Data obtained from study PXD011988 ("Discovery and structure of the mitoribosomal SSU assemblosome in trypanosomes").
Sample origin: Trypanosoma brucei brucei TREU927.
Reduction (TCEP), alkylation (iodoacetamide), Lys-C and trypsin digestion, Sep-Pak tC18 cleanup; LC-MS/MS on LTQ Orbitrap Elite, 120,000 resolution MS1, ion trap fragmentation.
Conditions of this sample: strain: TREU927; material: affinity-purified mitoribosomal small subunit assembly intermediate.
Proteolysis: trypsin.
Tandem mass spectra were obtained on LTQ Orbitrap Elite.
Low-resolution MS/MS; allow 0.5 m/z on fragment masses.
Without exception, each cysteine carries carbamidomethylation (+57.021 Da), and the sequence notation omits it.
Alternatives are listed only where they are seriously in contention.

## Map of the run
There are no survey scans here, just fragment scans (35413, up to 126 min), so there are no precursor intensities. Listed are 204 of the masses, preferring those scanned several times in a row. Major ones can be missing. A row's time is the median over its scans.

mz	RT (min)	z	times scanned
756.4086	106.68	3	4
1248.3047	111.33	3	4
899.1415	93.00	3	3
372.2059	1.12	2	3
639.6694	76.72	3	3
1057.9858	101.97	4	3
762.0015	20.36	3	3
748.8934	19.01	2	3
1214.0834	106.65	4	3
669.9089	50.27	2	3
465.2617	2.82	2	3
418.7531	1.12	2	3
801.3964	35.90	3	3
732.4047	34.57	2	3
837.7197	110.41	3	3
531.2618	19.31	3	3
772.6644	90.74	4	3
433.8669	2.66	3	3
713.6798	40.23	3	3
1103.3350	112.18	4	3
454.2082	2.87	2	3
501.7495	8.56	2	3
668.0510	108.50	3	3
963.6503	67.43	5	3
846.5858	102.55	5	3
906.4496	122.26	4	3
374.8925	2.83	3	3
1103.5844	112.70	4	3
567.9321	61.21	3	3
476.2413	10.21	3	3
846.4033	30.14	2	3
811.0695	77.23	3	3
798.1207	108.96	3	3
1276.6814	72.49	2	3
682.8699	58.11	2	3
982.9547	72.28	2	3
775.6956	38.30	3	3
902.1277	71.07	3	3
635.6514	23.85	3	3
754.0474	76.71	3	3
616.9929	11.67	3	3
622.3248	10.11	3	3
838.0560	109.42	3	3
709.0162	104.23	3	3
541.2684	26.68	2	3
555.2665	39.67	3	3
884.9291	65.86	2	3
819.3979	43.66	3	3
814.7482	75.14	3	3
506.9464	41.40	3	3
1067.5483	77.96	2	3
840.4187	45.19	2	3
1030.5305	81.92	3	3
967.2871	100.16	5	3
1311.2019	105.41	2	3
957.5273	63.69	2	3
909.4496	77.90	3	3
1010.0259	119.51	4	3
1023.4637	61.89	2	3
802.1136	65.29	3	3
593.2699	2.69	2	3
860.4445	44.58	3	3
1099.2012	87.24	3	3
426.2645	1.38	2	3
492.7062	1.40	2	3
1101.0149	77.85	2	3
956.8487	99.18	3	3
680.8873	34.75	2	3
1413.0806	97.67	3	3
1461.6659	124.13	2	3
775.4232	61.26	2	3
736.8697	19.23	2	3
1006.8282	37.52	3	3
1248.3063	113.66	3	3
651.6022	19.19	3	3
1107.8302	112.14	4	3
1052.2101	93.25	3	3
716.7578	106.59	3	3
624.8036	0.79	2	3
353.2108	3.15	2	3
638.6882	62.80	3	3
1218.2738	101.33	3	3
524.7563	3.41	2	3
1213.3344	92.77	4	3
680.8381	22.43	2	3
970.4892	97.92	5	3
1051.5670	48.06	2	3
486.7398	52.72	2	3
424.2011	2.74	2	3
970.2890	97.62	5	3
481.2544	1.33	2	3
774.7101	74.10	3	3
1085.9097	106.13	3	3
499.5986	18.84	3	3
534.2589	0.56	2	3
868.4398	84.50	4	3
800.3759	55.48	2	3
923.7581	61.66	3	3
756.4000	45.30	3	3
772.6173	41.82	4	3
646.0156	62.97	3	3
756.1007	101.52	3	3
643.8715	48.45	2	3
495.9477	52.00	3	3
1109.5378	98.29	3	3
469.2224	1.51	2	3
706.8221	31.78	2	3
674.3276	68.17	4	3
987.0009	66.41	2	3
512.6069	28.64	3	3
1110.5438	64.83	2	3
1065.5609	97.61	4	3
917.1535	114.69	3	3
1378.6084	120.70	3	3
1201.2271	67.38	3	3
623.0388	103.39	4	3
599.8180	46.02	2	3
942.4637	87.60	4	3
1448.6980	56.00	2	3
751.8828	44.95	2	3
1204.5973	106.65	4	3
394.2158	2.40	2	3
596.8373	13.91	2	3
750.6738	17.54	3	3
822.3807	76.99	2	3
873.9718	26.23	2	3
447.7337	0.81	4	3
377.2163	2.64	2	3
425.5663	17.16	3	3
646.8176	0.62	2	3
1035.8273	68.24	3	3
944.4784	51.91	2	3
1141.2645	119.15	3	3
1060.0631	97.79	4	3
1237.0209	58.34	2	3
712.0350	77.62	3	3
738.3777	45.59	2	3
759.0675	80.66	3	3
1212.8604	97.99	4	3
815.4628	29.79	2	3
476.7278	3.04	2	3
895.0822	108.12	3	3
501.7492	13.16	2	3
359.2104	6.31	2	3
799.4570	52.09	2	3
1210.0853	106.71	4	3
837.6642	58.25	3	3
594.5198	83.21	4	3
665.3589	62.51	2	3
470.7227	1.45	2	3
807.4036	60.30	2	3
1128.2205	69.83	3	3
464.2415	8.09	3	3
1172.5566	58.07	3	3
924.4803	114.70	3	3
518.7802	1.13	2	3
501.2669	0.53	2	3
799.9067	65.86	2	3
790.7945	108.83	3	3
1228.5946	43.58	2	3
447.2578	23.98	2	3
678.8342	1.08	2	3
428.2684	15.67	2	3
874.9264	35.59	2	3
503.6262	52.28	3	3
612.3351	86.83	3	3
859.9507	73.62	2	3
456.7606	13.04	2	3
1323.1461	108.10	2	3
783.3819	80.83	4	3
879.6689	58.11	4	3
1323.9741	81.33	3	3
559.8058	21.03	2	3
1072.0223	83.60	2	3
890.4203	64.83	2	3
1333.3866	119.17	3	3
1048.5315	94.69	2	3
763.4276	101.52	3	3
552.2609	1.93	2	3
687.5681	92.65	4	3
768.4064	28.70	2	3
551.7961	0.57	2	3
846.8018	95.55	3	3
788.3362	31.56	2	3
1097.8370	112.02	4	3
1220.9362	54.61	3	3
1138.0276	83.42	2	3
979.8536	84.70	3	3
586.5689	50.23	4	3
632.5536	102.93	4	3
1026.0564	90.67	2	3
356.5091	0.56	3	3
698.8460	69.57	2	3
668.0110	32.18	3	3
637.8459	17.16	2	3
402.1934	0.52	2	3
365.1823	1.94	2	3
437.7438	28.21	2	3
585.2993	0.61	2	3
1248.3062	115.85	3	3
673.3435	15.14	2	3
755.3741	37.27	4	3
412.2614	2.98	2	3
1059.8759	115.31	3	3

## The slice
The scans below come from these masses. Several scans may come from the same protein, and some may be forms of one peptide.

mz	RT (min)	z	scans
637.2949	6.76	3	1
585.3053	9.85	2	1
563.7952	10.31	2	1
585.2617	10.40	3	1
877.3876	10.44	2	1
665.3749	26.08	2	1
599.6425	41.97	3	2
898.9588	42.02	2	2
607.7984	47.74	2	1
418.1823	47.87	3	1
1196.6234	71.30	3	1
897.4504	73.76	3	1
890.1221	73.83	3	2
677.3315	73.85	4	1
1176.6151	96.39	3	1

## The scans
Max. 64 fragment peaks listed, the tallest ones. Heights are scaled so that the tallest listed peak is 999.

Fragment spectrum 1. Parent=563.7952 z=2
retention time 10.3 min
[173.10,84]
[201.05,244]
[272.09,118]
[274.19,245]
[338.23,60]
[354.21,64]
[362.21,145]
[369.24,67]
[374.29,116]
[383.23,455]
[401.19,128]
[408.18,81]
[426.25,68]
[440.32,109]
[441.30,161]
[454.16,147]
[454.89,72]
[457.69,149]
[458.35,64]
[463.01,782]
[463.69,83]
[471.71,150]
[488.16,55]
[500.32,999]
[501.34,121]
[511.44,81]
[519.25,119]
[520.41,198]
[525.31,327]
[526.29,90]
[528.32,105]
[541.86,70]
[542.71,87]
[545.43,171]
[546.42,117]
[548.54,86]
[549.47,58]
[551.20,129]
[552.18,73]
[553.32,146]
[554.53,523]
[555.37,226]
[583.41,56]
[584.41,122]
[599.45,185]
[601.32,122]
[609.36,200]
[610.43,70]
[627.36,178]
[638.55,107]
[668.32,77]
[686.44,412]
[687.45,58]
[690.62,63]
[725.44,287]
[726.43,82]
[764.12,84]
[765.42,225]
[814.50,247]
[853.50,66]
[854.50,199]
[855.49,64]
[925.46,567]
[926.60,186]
Assignment: SPQQSVPEVR
Reliability: very high
From: Trans-sialidase (Tb09.211.4510, Q38D60)
Matched peaks:
| m/z | ion |
|---|---|
| 274.19 | y2 |
| 441.30 | b4 |
| 463.01 | y8-H2O++ |
| 500.32 | y4 |
| 501.34 | y4 isotope |
| 520.41 | y9++ |
| 528.32 | b5 |
| 554.53 | precursor-H2O++ |
| 599.45 | y5 |
| 609.36 | b6-H2O |
| 627.36 | b6 |
| 686.44 | y6 |
| 687.45 | y6 isotope |
| 814.50 | y7 |
| 853.50 | b8 |

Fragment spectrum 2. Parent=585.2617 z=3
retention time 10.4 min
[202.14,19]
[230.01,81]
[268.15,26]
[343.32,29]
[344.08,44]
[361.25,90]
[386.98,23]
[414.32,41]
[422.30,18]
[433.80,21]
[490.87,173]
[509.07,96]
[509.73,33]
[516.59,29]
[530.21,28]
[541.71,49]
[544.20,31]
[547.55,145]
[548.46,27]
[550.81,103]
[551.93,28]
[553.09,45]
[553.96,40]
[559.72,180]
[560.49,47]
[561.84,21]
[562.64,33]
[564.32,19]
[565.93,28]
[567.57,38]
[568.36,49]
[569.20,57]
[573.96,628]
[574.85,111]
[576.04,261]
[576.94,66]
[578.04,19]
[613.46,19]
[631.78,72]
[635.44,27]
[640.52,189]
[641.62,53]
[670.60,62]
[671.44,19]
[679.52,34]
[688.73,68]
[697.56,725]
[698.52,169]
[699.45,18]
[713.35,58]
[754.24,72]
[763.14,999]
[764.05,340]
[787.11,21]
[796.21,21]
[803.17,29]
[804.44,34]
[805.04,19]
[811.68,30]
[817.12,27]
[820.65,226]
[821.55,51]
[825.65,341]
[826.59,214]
Assignment: NDMNEGLHAHSSWQK
Reliability: very high
From: Trans-sialidase (Tb09.211.4510, Q38D60)
Matched peaks:
| m/z | ion |
|---|---|
| 230.01 | b2 |
| 361.25 | b3 |
| 490.87 | y8++ |
| 509.07 | y13+++ |
| 547.55 | y9++ or y14+++ |
| 576.04 | y10++ |
| 635.44 | y5 |
| 640.52 | y11++ |
| 697.56 | y12++ |
| 763.14 | y13++ |
| 804.44 | b14++ |
| 820.65 | y14++ |

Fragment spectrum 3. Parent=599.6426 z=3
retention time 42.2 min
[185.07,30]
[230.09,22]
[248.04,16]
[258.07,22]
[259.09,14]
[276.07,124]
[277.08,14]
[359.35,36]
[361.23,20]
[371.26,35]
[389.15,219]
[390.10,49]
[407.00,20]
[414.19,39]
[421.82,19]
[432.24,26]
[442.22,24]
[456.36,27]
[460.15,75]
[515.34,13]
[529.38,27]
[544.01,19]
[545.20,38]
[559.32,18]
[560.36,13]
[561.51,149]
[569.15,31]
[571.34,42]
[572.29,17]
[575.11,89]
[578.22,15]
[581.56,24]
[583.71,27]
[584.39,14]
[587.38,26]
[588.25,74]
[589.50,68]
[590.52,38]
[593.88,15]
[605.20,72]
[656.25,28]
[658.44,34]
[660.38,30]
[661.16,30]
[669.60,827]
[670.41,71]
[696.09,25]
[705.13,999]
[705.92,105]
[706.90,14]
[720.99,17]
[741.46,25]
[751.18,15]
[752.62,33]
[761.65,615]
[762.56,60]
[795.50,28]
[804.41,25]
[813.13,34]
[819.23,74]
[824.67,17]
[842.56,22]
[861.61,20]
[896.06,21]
Assignment: CDLAESPLVPRPWTR
Reliability: very high
From: Trans-sialidase (Tb09.211.4510, Q38D60)
Matched peaks:
| m/z | ion |
|---|---|
| 276.07 | b2 or y2 |
| 361.23 | a3 |
| 389.15 | b3 |
| 390.10 | b3 isotope |
| 442.22 | b4-H2O |
| 456.36 | y7++ |
| 460.15 | b4 |
| 561.51 | y9++ |
| 669.60 | y11++ |
| 705.13 | y12++ |
| 761.65 | y13++ or b13++ |

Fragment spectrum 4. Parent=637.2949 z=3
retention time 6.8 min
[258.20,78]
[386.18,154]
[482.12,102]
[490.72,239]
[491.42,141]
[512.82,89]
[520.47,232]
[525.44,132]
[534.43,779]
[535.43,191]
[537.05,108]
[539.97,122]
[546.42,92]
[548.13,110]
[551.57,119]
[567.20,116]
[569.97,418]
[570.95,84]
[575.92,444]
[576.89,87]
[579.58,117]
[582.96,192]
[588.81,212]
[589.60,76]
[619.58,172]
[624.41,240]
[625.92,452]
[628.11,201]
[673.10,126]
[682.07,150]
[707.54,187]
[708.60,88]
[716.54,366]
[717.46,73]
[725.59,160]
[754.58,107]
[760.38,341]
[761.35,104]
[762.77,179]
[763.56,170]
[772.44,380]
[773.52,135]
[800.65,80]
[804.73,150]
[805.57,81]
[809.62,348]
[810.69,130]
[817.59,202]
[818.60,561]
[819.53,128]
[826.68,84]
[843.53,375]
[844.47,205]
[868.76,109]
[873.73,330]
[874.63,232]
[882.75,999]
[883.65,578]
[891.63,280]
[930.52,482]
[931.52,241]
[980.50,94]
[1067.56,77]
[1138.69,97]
Relative to scan 2, the neutral mass is about 156.10 Da heavier. The peaks in common include scan 2's y8++ and y10++. Moved by the same mass, divided by the ion's charge: scan 2's b2 to 386.18 (b3 here), b14++ to 882.75 (b15++ here).
Assignment: RNDMNEGLHAHSSWQK
Reliability: very high
From: Trans-sialidase (Tb09.211.4510, Q38D60)
Matched peaks:
| m/z | ion |
|---|---|
| 258.20 | y2-NH3 |
| 386.18 | b3 |
| 490.72 | y8++ |
| 525.44 | b9-H2O++ |
| 534.43 | b9++ |
| 569.97 | b10++ |
| 575.92 | y10++ |
| 673.10 | b12-H2O++ |
| 682.07 | b12++ |
| 716.54 | b13-H2O++ |
| 725.59 | b13++ |
| 760.38 | b6 |
| 761.35 | b6 isotope |
| 772.44 | y6 |
| 773.52 | y6 isotope |
| 809.62 | b14-H2O++ |
| 818.60 | b14++ |
| 843.53 | y7 |
| 844.47 | y7 isotope |
| 882.75 | b15++ |
| 930.52 | b8 |
| 931.52 | b8 isotope |
| 980.50 | y8 |
| 1067.56 | b9 |
| 1138.69 | b10 |

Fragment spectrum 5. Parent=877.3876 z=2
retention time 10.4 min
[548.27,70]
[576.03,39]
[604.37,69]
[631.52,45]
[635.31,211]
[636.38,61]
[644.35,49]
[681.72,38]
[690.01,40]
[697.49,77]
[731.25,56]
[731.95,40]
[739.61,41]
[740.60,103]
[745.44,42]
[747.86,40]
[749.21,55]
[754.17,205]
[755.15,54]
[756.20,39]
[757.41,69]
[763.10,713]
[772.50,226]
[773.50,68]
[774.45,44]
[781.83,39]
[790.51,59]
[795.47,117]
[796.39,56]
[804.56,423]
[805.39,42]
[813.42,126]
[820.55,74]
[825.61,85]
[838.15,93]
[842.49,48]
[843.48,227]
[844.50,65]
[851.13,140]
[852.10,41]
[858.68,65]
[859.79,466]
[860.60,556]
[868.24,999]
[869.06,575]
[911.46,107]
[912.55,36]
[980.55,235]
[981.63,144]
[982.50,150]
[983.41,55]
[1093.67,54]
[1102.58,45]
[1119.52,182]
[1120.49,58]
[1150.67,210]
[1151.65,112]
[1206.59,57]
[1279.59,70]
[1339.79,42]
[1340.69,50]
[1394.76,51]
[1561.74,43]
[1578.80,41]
Same neutral mass as scan 2, in a different charge state and at about the same time. The peaks in common include that scan's b14++, y5, y10++, y12++, y13++ and y14++.
Assignment: NDMNEGLHAHSSWQK
Reliability: very high
From: Trans-sialidase (Tb09.211.4510, Q38D60)
Matched peaks:
| m/z | ion |
|---|---|
| 548.27 | y4 |
| 576.03 | y10++ |
| 604.37 | b5 |
| 635.31 | y5 |
| 636.38 | y5 isotope |
| 644.35 | b6-NH3 |
| 697.49 | y12++ |
| 740.60 | b13++ |
| 754.17 | y13-H2O++ |
| 757.41 | b7-NH3 |
| 763.10 | y13++ |
| 772.50 | y6 |
| 773.50 | y6 isotope |
| 795.47 | b14-H2O++ |
| 804.56 | b14++ |
| 820.55 | y14++ |
| 843.48 | y7 |
| 844.50 | y7 isotope |
| 868.24 | precursor-H2O++ |
| 911.46 | b8 |
| 912.55 | b8 isotope |
| 980.55 | y8 |
| 981.63 | y8 isotope |
| 982.50 | b9 |
| 983.41 | b9 isotope |
| 1093.67 | y9 |
| 1102.58 | b10-NH3 |
| 1119.52 | b10 |
| 1120.49 | b10 isotope |
| 1150.67 | y10 |
| 1151.65 | y10 isotope |
| 1206.59 | b11 |

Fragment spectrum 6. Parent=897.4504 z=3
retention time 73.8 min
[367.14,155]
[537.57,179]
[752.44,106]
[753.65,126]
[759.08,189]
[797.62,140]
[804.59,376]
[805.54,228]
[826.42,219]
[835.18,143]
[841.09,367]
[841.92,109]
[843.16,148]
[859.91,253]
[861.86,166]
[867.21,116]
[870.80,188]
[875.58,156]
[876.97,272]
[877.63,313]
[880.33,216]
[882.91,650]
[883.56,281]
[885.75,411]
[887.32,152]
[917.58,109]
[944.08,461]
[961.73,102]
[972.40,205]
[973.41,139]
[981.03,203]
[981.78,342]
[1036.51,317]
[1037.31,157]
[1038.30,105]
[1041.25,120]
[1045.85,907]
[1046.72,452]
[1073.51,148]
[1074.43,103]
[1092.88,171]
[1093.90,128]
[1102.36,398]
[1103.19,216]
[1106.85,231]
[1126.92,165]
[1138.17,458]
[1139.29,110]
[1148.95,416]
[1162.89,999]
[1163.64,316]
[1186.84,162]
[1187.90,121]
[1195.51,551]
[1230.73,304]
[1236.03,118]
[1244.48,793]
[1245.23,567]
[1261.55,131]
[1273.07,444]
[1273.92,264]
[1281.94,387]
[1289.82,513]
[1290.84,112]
Assignment: LGMDAIEQCTLFSELRPGGLLYGK with a sodium ion in place of a proton (+21.982 Da) (unlocalised)
Reliability: high
From: Trans-sialidase (Tb09.211.4510, Q38D60)
Matched peaks:
| m/z | ion |
|---|---|
| 367.14 | y3 |
| 537.57 | y10++ |
| 752.44 | b7 |
| 804.59 | y8 |
| 805.54 | y8 isotope |
| 826.42 | y15++ |
| 841.09 | y22+++ |
| 859.91 | y23+++ |
| 880.33 | b8 |
| 944.08 | b16++ |
| 1045.85 | y18++ |
| 1073.51 | y10 |
| 1074.43 | y10 isotope |
| 1102.36 | y19++ |
| 1162.89 | b21++ |
| 1195.51 | y21++ |
| 1244.48 | b22++ |
| 1273.07 | b23++ |

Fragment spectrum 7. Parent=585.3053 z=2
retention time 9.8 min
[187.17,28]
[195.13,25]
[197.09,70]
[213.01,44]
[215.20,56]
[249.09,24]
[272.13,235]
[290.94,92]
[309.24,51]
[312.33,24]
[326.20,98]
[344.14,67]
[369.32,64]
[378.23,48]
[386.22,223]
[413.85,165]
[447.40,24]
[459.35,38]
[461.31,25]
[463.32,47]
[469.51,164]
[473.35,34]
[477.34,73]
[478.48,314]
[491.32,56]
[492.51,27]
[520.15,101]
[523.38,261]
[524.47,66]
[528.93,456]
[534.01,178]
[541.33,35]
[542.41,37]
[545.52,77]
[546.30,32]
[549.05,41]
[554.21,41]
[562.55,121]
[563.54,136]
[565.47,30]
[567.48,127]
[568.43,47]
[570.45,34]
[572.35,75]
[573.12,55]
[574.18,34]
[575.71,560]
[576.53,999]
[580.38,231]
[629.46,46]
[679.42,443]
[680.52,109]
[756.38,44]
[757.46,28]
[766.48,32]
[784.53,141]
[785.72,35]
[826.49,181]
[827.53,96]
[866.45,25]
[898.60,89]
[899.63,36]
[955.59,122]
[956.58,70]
Assignment: LTEFVGHNPR
Reliability: very high
From: Trans-sialidase (Tb09.211.4510, Q38D60)
Matched peaks:
| m/z | ion |
|---|---|
| 187.17 | a2 |
| 215.20 | b2 |
| 272.13 | y2 |
| 290.94 | y5++ |
| 326.20 | b3-H2O |
| 369.32 | y3-NH3 |
| 386.22 | y3 |
| 413.85 | y7++ |
| 463.32 | a4 |
| 469.51 | y8-H2O++ |
| 473.35 | b4-H2O |
| 478.48 | y8++ |
| 491.32 | b4 |
| 523.38 | y4 |
| 524.47 | y4 isotope |
| 528.93 | y9++ |
| 572.35 | b5-H2O |
| 576.53 | precursor-H2O++ |
| 580.38 | y5 |
| 629.46 | b6-H2O |
| 679.42 | y6 |
| 680.52 | y6 isotope |
| 766.48 | b7-H2O |
| 784.53 | b7 |
| 785.72 | b7 isotope |
| 826.49 | y7 |
| 827.53 | y7 isotope |
| 898.60 | b8 |
| 899.63 | b8 isotope |
| 955.59 | y8 |
| 956.58 | y8 isotope |

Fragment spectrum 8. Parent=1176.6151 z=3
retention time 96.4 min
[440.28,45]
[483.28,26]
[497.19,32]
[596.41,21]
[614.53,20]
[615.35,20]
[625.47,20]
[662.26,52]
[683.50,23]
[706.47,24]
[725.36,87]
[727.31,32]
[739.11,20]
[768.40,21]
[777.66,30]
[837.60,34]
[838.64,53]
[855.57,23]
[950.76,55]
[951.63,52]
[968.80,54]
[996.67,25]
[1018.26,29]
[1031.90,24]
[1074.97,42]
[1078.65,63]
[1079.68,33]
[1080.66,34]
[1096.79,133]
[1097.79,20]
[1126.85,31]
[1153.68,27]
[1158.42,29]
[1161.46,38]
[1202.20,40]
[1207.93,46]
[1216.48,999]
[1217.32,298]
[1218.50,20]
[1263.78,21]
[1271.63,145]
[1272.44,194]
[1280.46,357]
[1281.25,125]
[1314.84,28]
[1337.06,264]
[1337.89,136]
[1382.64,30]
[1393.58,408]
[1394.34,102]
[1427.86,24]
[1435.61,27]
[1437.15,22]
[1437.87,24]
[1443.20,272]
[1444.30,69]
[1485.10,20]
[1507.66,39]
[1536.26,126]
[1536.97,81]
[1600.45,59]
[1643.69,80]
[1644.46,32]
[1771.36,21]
Assignment: no confident match

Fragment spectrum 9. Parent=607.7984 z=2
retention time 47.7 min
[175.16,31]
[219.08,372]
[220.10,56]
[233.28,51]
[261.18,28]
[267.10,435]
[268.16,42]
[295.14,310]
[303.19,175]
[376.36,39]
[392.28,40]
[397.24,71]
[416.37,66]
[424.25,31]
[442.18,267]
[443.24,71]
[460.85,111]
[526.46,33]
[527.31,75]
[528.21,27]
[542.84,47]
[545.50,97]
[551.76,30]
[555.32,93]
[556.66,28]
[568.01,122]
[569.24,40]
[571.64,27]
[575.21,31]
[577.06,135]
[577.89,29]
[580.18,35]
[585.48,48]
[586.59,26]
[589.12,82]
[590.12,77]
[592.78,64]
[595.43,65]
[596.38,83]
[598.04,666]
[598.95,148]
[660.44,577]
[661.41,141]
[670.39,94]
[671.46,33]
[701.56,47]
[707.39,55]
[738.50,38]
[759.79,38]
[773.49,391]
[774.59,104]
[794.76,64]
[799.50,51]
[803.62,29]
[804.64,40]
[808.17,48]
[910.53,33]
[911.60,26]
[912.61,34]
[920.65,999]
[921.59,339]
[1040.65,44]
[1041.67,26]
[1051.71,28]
Assignment: YMFIDELQR
Reliability: very high
From: Trans-sialidase (Tb09.211.4510, Q38D60)
Matched peaks:
| m/z | ion |
|---|---|
| 175.16 | y1 |
| 267.10 | a2 |
| 295.14 | b2 |
| 303.19 | y2 |
| 416.37 | y3 |
| 424.25 | b3-H2O |
| 442.18 | b3 |
| 443.24 | b3 isotope |
| 460.85 | y7++ |
| 526.46 | y8++ |
| 545.50 | y4 |
| 555.32 | b4 |
| 660.44 | y5 |
| 661.41 | y5 isotope |
| 670.39 | b5 |
| 671.46 | b5 isotope |
| 773.49 | y6 |
| 774.59 | y6 isotope |
| 799.50 | b6 |
| 912.61 | b7 |
| 920.65 | y7 |
| 921.59 | y7 isotope |
| 1040.65 | b8 |
| 1041.67 | b8 isotope |
| 1051.71 | y8 |

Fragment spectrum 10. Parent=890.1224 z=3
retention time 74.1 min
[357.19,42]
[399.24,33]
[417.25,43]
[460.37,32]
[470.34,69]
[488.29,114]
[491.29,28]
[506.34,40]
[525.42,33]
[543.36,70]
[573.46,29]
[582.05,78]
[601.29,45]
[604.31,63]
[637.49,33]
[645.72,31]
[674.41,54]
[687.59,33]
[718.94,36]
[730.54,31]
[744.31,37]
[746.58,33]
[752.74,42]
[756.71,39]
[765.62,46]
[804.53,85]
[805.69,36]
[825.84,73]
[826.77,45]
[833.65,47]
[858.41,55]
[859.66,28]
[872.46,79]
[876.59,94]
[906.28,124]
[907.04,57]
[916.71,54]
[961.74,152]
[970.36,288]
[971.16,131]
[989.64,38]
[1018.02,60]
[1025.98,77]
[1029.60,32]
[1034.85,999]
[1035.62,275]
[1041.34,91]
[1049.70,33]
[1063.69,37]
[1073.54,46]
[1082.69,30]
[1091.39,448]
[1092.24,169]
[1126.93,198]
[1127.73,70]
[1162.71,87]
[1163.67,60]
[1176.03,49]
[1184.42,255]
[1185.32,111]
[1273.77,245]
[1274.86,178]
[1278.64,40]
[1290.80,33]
Against scan 6, this peptide measures about 21.98 Da lighter. Shared peaks include scan 6's y8 and y10. Shifted by that mass, divided by the ion's charge: that scan's b7 to 730.54, b8 to 858.41, y18++ to 1034.85, y19++ to 1091.39, y21++ to 1184.42.
Assignment: LGMDAIEQCTLFSELRPGGLLYGK
Reliability: high
From: Trans-sialidase (Tb09.211.4510, Q38D60)
Matched peaks:
| m/z | ion |
|---|---|
| 399.24 | b4-H2O |
| 417.25 | b4 |
| 488.29 | b5 |
| 601.29 | b6 |
| 718.94 | y13++ |
| 730.54 | b7 |
| 804.53 | y8 |
| 805.69 | y8 isotope |
| 858.41 | b8 |
| 906.28 | y16++ |
| 970.36 | y17++ |
| 1034.85 | y18++ |
| 1073.54 | y10 |
| 1091.39 | y19++ |
| 1126.93 | y20++ |
| 1184.42 | y21++ |

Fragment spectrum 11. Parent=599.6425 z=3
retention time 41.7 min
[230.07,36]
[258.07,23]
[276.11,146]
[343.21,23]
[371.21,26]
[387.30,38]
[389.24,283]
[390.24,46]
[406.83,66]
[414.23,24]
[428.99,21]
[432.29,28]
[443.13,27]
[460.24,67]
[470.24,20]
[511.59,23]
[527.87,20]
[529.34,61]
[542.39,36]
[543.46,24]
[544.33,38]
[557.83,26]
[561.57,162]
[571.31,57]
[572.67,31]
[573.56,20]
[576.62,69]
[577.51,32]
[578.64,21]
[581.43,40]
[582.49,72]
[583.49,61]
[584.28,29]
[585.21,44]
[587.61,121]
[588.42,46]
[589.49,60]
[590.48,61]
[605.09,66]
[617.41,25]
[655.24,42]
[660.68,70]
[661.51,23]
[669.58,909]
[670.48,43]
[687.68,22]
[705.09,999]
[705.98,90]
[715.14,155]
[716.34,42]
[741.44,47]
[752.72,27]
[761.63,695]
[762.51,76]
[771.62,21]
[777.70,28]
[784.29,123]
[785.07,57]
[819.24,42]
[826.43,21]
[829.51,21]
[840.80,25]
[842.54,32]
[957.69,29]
The same precursor as scan 3. Recurring here: that scan's b3, b4, y9++, y11++ and y12++.
Assignment: CDLAESPLVPRPWTR
Reliability: very high
From: Trans-sialidase (Tb09.211.4510, Q38D60)
Matched peaks:
| m/z | ion |
|---|---|
| 276.11 | b2 or y2 |
| 371.21 | b3-H2O |
| 389.24 | b3 |
| 390.24 | b3 isotope |
| 460.24 | b4 |
| 561.57 | y9++ |
| 571.31 | b5-H2O |
| 669.58 | y11++ |
| 705.09 | y12++ |
| 715.14 | y5 |
| 761.63 | y13++ or b13++ |

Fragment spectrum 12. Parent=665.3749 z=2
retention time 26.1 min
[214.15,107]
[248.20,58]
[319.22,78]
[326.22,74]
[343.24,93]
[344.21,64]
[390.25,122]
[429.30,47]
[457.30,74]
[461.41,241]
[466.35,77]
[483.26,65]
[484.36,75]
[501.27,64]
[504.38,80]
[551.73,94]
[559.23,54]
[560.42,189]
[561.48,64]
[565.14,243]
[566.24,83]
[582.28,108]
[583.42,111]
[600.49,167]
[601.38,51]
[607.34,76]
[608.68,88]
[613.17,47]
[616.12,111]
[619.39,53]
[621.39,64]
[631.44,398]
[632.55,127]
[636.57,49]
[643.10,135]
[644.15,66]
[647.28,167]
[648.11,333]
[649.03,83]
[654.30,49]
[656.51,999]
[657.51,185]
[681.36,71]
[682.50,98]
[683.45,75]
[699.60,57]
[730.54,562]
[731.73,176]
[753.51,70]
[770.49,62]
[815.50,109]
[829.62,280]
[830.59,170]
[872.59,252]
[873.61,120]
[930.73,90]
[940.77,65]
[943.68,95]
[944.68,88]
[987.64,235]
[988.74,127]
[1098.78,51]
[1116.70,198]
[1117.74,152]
Assignment: VNEGTVVAVAAATK
Reliability: very high
From: 10 kDa heat shock protein, putative (Tb07.27M11.610, Q57WR6)
Matched peaks:
| m/z | ion |
|---|---|
| 214.15 | b2 |
| 248.20 | y2 |
| 319.22 | y3 |
| 326.22 | b3-NH3 |
| 343.24 | b3 |
| 390.25 | y4 |
| 461.41 | y5 |
| 483.26 | b5-H2O |
| 484.36 | b5-NH3 |
| 501.27 | b5 |
| 560.42 | y6 |
| 561.48 | y6 isotope |
| 582.28 | b6-H2O |
| 583.42 | b6-NH3 |
| 600.49 | b6 |
| 601.38 | b6 isotope |
| 616.12 | y13++ |
| 631.44 | y7 |
| 632.55 | y7 isotope |
| 656.51 | precursor-H2O++ |
| 681.36 | b7-H2O |
| 682.50 | b7-NH3 |
| 730.54 | y8 |
| 731.73 | y8 isotope |
| 753.51 | b8-NH3 |
| 770.49 | b8 |
| 829.62 | y9 |
| 830.59 | y9 isotope |
| 930.73 | y10 |
| 987.64 | y11 |
| 988.74 | y11 isotope |
| 1098.78 | y12-H2O |
| 1116.70 | y12 |
| 1117.74 | y12 isotope |

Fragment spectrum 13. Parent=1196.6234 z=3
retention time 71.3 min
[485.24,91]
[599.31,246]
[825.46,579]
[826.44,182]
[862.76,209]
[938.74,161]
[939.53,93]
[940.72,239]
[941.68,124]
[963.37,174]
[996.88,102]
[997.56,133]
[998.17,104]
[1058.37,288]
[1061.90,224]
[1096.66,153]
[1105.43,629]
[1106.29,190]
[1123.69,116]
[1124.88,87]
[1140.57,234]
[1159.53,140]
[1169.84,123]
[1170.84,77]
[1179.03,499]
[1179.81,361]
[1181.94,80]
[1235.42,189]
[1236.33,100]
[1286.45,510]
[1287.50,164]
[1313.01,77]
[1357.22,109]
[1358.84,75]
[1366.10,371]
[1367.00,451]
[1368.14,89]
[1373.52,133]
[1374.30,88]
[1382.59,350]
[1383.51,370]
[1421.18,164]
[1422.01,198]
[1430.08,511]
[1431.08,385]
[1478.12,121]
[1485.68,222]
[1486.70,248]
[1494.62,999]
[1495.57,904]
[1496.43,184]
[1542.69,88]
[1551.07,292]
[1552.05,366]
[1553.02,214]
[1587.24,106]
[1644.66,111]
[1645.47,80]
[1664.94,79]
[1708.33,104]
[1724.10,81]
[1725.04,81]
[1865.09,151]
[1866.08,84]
Compared with scan 10, this peptide measures about 919.50 Da heavier. Shifted by that mass, divided by the ion's charge: scan 10's y8 to 1724.10 (y16 here), y13++ to 1179.03 (y21++ here), y16++ to 1366.10 (y24++ here), y17++ to 1430.08 (y25++ here), y18++ to 1494.62 (y26++ here).
Assignment: LGMDAIEQCTLFSELRPGGLLYGKLPENPNVR
Reliability: high
From: Trans-sialidase (Tb09.211.4510, Q38D60)
Matched peaks:
| m/z | ion |
|---|---|
| 485.24 | y4 |
| 599.31 | y5 |
| 825.46 | y7 |
| 826.44 | y7 isotope |
| 862.76 | y16++ |
| 938.74 | y8 |
| 940.72 | y17++ |
| 996.88 | y26+++ or y18++ |
| 1105.43 | y20++ |
| 1123.69 | y10 |
| 1124.88 | y10 isotope |
| 1169.84 | y21-H2O++ |
| 1179.03 | y21++ |
| 1235.42 | y22++ |
| 1366.10 | y24++ |
| 1382.59 | b25++ |
| 1430.08 | y25++ |
| 1494.62 | y26++ |
| 1551.07 | y27++ |
| 1552.05 | b28++ |
| 1724.10 | y16 |
| 1725.04 | y16 isotope |

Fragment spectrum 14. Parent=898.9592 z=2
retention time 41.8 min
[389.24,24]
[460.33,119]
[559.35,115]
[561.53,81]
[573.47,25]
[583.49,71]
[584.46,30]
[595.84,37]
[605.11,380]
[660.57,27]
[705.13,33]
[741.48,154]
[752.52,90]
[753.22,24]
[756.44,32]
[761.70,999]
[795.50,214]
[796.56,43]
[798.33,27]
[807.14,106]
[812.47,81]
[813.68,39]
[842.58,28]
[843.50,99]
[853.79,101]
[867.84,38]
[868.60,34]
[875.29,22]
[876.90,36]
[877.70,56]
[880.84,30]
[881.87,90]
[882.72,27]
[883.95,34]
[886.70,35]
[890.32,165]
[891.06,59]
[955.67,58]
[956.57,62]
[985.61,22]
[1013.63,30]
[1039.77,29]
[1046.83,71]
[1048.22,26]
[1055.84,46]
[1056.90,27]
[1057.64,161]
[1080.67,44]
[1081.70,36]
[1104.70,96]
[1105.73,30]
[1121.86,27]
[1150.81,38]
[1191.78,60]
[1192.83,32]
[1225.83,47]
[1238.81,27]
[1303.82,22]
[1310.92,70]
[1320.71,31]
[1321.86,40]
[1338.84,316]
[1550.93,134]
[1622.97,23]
Same neutral mass as scan 11, in a different charge state and at about the same time. Recurring here: scan 11's b3, b4, y9++ and y12++.
Assignment: CDLAESPLVPRPWTR
Reliability: very high
From: Trans-sialidase (Tb09.211.4510, Q38D60)
Matched peaks:
| m/z | ion |
|---|---|
| 389.24 | b3 |
| 460.33 | b4 |
| 559.35 | y4 |
| 561.53 | y9++ |
| 605.11 | y10++ |
| 705.13 | y12++ |
| 752.52 | y13-H2O++ or b13-H2O++ |
| 761.70 | y13++ or b13++ |
| 795.50 | y6-NH3 |
| 796.56 | y6-NH3 isotope |
| 812.47 | y6 |
| 890.32 | precursor-H2O++ |
| 985.61 | b9 |
| 1104.70 | y9-NH3 |
| 1105.73 | y9-NH3 isotope |
| 1121.86 | y9 |
| 1191.78 | y10-NH3 |
| 1192.83 | y10-NH3 isotope |
| 1238.81 | b11 |
| 1320.71 | y11-NH3 |
| 1622.97 | b14 |

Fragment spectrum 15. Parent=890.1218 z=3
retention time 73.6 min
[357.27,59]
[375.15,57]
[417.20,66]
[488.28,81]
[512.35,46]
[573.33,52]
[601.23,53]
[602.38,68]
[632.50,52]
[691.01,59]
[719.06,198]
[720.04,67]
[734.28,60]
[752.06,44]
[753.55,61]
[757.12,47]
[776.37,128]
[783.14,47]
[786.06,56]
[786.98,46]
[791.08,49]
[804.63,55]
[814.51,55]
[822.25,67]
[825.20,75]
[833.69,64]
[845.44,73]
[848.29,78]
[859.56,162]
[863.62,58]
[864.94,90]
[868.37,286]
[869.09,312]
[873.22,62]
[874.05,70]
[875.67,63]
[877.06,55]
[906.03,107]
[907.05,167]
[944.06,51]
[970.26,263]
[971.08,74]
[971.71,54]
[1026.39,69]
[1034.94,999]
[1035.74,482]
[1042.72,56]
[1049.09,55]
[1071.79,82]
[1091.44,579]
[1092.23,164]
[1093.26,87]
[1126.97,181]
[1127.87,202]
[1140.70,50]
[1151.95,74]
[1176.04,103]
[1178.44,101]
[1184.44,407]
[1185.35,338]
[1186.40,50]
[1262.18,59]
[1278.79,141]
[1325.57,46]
Same precursor as scan 10. The peaks in common include that scan's y8, y13++, y16++, y17++, y18++, y19++, y20++ and y21++.
Assignment: LGMDAIEQCTLFSELRPGGLLYGK
Reliability: high
From: Trans-sialidase (Tb09.211.4510, Q38D60)
Matched peaks:
| m/z | ion |
|---|---|
| 417.20 | b4 |
| 488.28 | b5 |
| 601.23 | b6 |
| 719.06 | y13++ |
| 804.63 | y8 |
| 906.03 | y16++ |
| 970.26 | y17++ |
| 1034.94 | y18++ |
| 1091.44 | y19++ |
| 1126.97 | y20++ |
| 1184.44 | y21++ |

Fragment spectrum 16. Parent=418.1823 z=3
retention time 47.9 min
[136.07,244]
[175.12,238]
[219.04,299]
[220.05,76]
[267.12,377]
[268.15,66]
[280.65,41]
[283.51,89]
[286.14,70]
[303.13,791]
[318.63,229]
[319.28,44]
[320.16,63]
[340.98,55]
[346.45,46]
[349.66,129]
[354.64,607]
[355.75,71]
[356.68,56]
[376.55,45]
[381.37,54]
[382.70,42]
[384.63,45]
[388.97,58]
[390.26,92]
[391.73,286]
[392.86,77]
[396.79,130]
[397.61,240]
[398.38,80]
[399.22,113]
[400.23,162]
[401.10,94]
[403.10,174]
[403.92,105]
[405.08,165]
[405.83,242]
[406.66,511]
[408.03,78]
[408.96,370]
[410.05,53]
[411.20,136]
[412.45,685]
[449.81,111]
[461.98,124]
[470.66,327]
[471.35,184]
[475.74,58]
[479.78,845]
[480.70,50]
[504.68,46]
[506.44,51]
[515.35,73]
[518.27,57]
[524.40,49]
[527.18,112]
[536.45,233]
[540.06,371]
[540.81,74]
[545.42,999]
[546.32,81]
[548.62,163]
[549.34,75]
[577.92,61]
Against scan 9, this peptide measures about 37.94 Da heavier. Shared peaks include scan 9's y1 and y2. Shifted by that mass, divided by the ion's charge: that scan's y7++ to 479.78.
Assignment: YMFIDELQR + a calcium ion in place of two protons (+37.947 Da) (site open)
Reliability: high
From: Trans-sialidase (Tb09.211.4510, Q38D60)
Matched peaks:
| m/z | ion |
|---|---|
| 136.07 | imm(Y) |
| 175.12 | y1 |
| 267.12 | a2 |
| 303.13 | y2 |
| 349.66 | y5++ |
| 354.64 | b5++ |
| 399.22 | y3-NH3 |
| 406.66 | y6++ |
| 412.45 | precursor-H2O+++ |
| 479.78 | y7++ |
| 540.06 | b8++ |
| 545.42 | y8++ or y4 |

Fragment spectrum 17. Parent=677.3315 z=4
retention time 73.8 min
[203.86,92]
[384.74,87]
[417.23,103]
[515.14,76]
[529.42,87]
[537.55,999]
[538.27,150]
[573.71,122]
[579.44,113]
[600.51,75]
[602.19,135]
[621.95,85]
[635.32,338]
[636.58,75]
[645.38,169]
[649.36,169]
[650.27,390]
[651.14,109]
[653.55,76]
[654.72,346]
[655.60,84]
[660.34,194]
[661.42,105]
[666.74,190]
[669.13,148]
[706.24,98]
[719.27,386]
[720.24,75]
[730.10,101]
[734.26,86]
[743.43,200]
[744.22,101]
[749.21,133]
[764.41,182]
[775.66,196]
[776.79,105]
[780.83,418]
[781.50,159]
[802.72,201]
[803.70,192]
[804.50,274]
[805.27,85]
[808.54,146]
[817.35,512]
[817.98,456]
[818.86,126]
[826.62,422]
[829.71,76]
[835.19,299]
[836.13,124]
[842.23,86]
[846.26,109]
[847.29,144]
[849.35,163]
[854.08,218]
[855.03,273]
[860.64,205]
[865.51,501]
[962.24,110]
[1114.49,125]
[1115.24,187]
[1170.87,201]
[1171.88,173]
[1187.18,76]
Against scan 10, this peptide measures about 37.95 Da heavier. Shared peaks include that scan's b4, y8 and y13++.
Assignment: LGMDAIEQCTLFSELRPGGLLYGK, carrying a potassium ion in place of a proton (+37.956 Da) at an undetermined site
Reliability: high
From: Trans-sialidase (Tb09.211.4510, Q38D60)
Matched peaks:
| m/z | ion |
|---|---|
| 417.23 | b4 |
| 537.55 | y10++ |
| 636.58 | y12-H2O++ |
| 645.38 | y12++ |
| 650.27 | y6 |
| 651.14 | y6 isotope |
| 719.27 | y13++ |
| 775.66 | y14++ |
| 802.72 | y21+++ |
| 804.50 | y8 |
| 808.54 | b14-H2O++ |
| 817.35 | b14++ |
| 846.26 | y22+++ |
| 1114.49 | b20++ |
| 1170.87 | b21++ |

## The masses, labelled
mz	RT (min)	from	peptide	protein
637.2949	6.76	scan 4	RNDMNEGLHAHSSWQK	Trans-sialidase (Q38D60)
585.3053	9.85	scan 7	LTEFVGHNPR	Trans-sialidase (Q38D60)
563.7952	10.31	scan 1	SPQQSVPEVR	Trans-sialidase (Q38D60)
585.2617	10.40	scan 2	NDMNEGLHAHSSWQK	Trans-sialidase (Q38D60)
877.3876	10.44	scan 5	NDMNEGLHAHSSWQK	Trans-sialidase (Q38D60)
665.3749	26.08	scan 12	VNEGTVVAVAAATK	Tb07.27M11.610
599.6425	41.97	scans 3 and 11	CDLAESPLVPRPWTR	Trans-sialidase (Q38D60)
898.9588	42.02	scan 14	CDLAESPLVPRPWTR	Trans-sialidase (Q38D60)
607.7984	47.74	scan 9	YMFIDELQR	Trans-sialidase (Q38D60)
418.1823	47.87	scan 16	YMFIDELQR with a calcium ion in place of two protons (+37.947 Da); the site is not settled	Trans-sialidase (Q38D60)
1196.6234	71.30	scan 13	LGMDAIEQCTLFSELRPGGLLYGKLPENPNVR	Trans-sialidase (Q38D60)
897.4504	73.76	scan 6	LGMDAIEQCTLFSELRPGGLLYGK and a sodium ion in place of a proton (+21.982 Da), position not fixed by the fragments	Trans-sialidase (Q38D60)
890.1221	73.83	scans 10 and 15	LGMDAIEQCTLFSELRPGGLLYGK	Trans-sialidase (Q38D60)
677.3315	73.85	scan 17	LGMDAIEQCTLFSELRPGGLLYGK with a potassium ion in place of a proton (+37.956 Da); the site is not settled	Trans-sialidase (Q38D60)
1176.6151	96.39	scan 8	unknown	-

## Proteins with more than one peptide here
- Scans 1, 2, 3, 4, 5, 6, 7, 9, 10, 11, 13, 14, 15, 16 and 17: 8 peptides of Trans-sialidase (Tb09.211.4510, Q38D60). These scans cover residues 152-183, 199-213, 216-224, 228-237 and 262-287 of its 293 residues.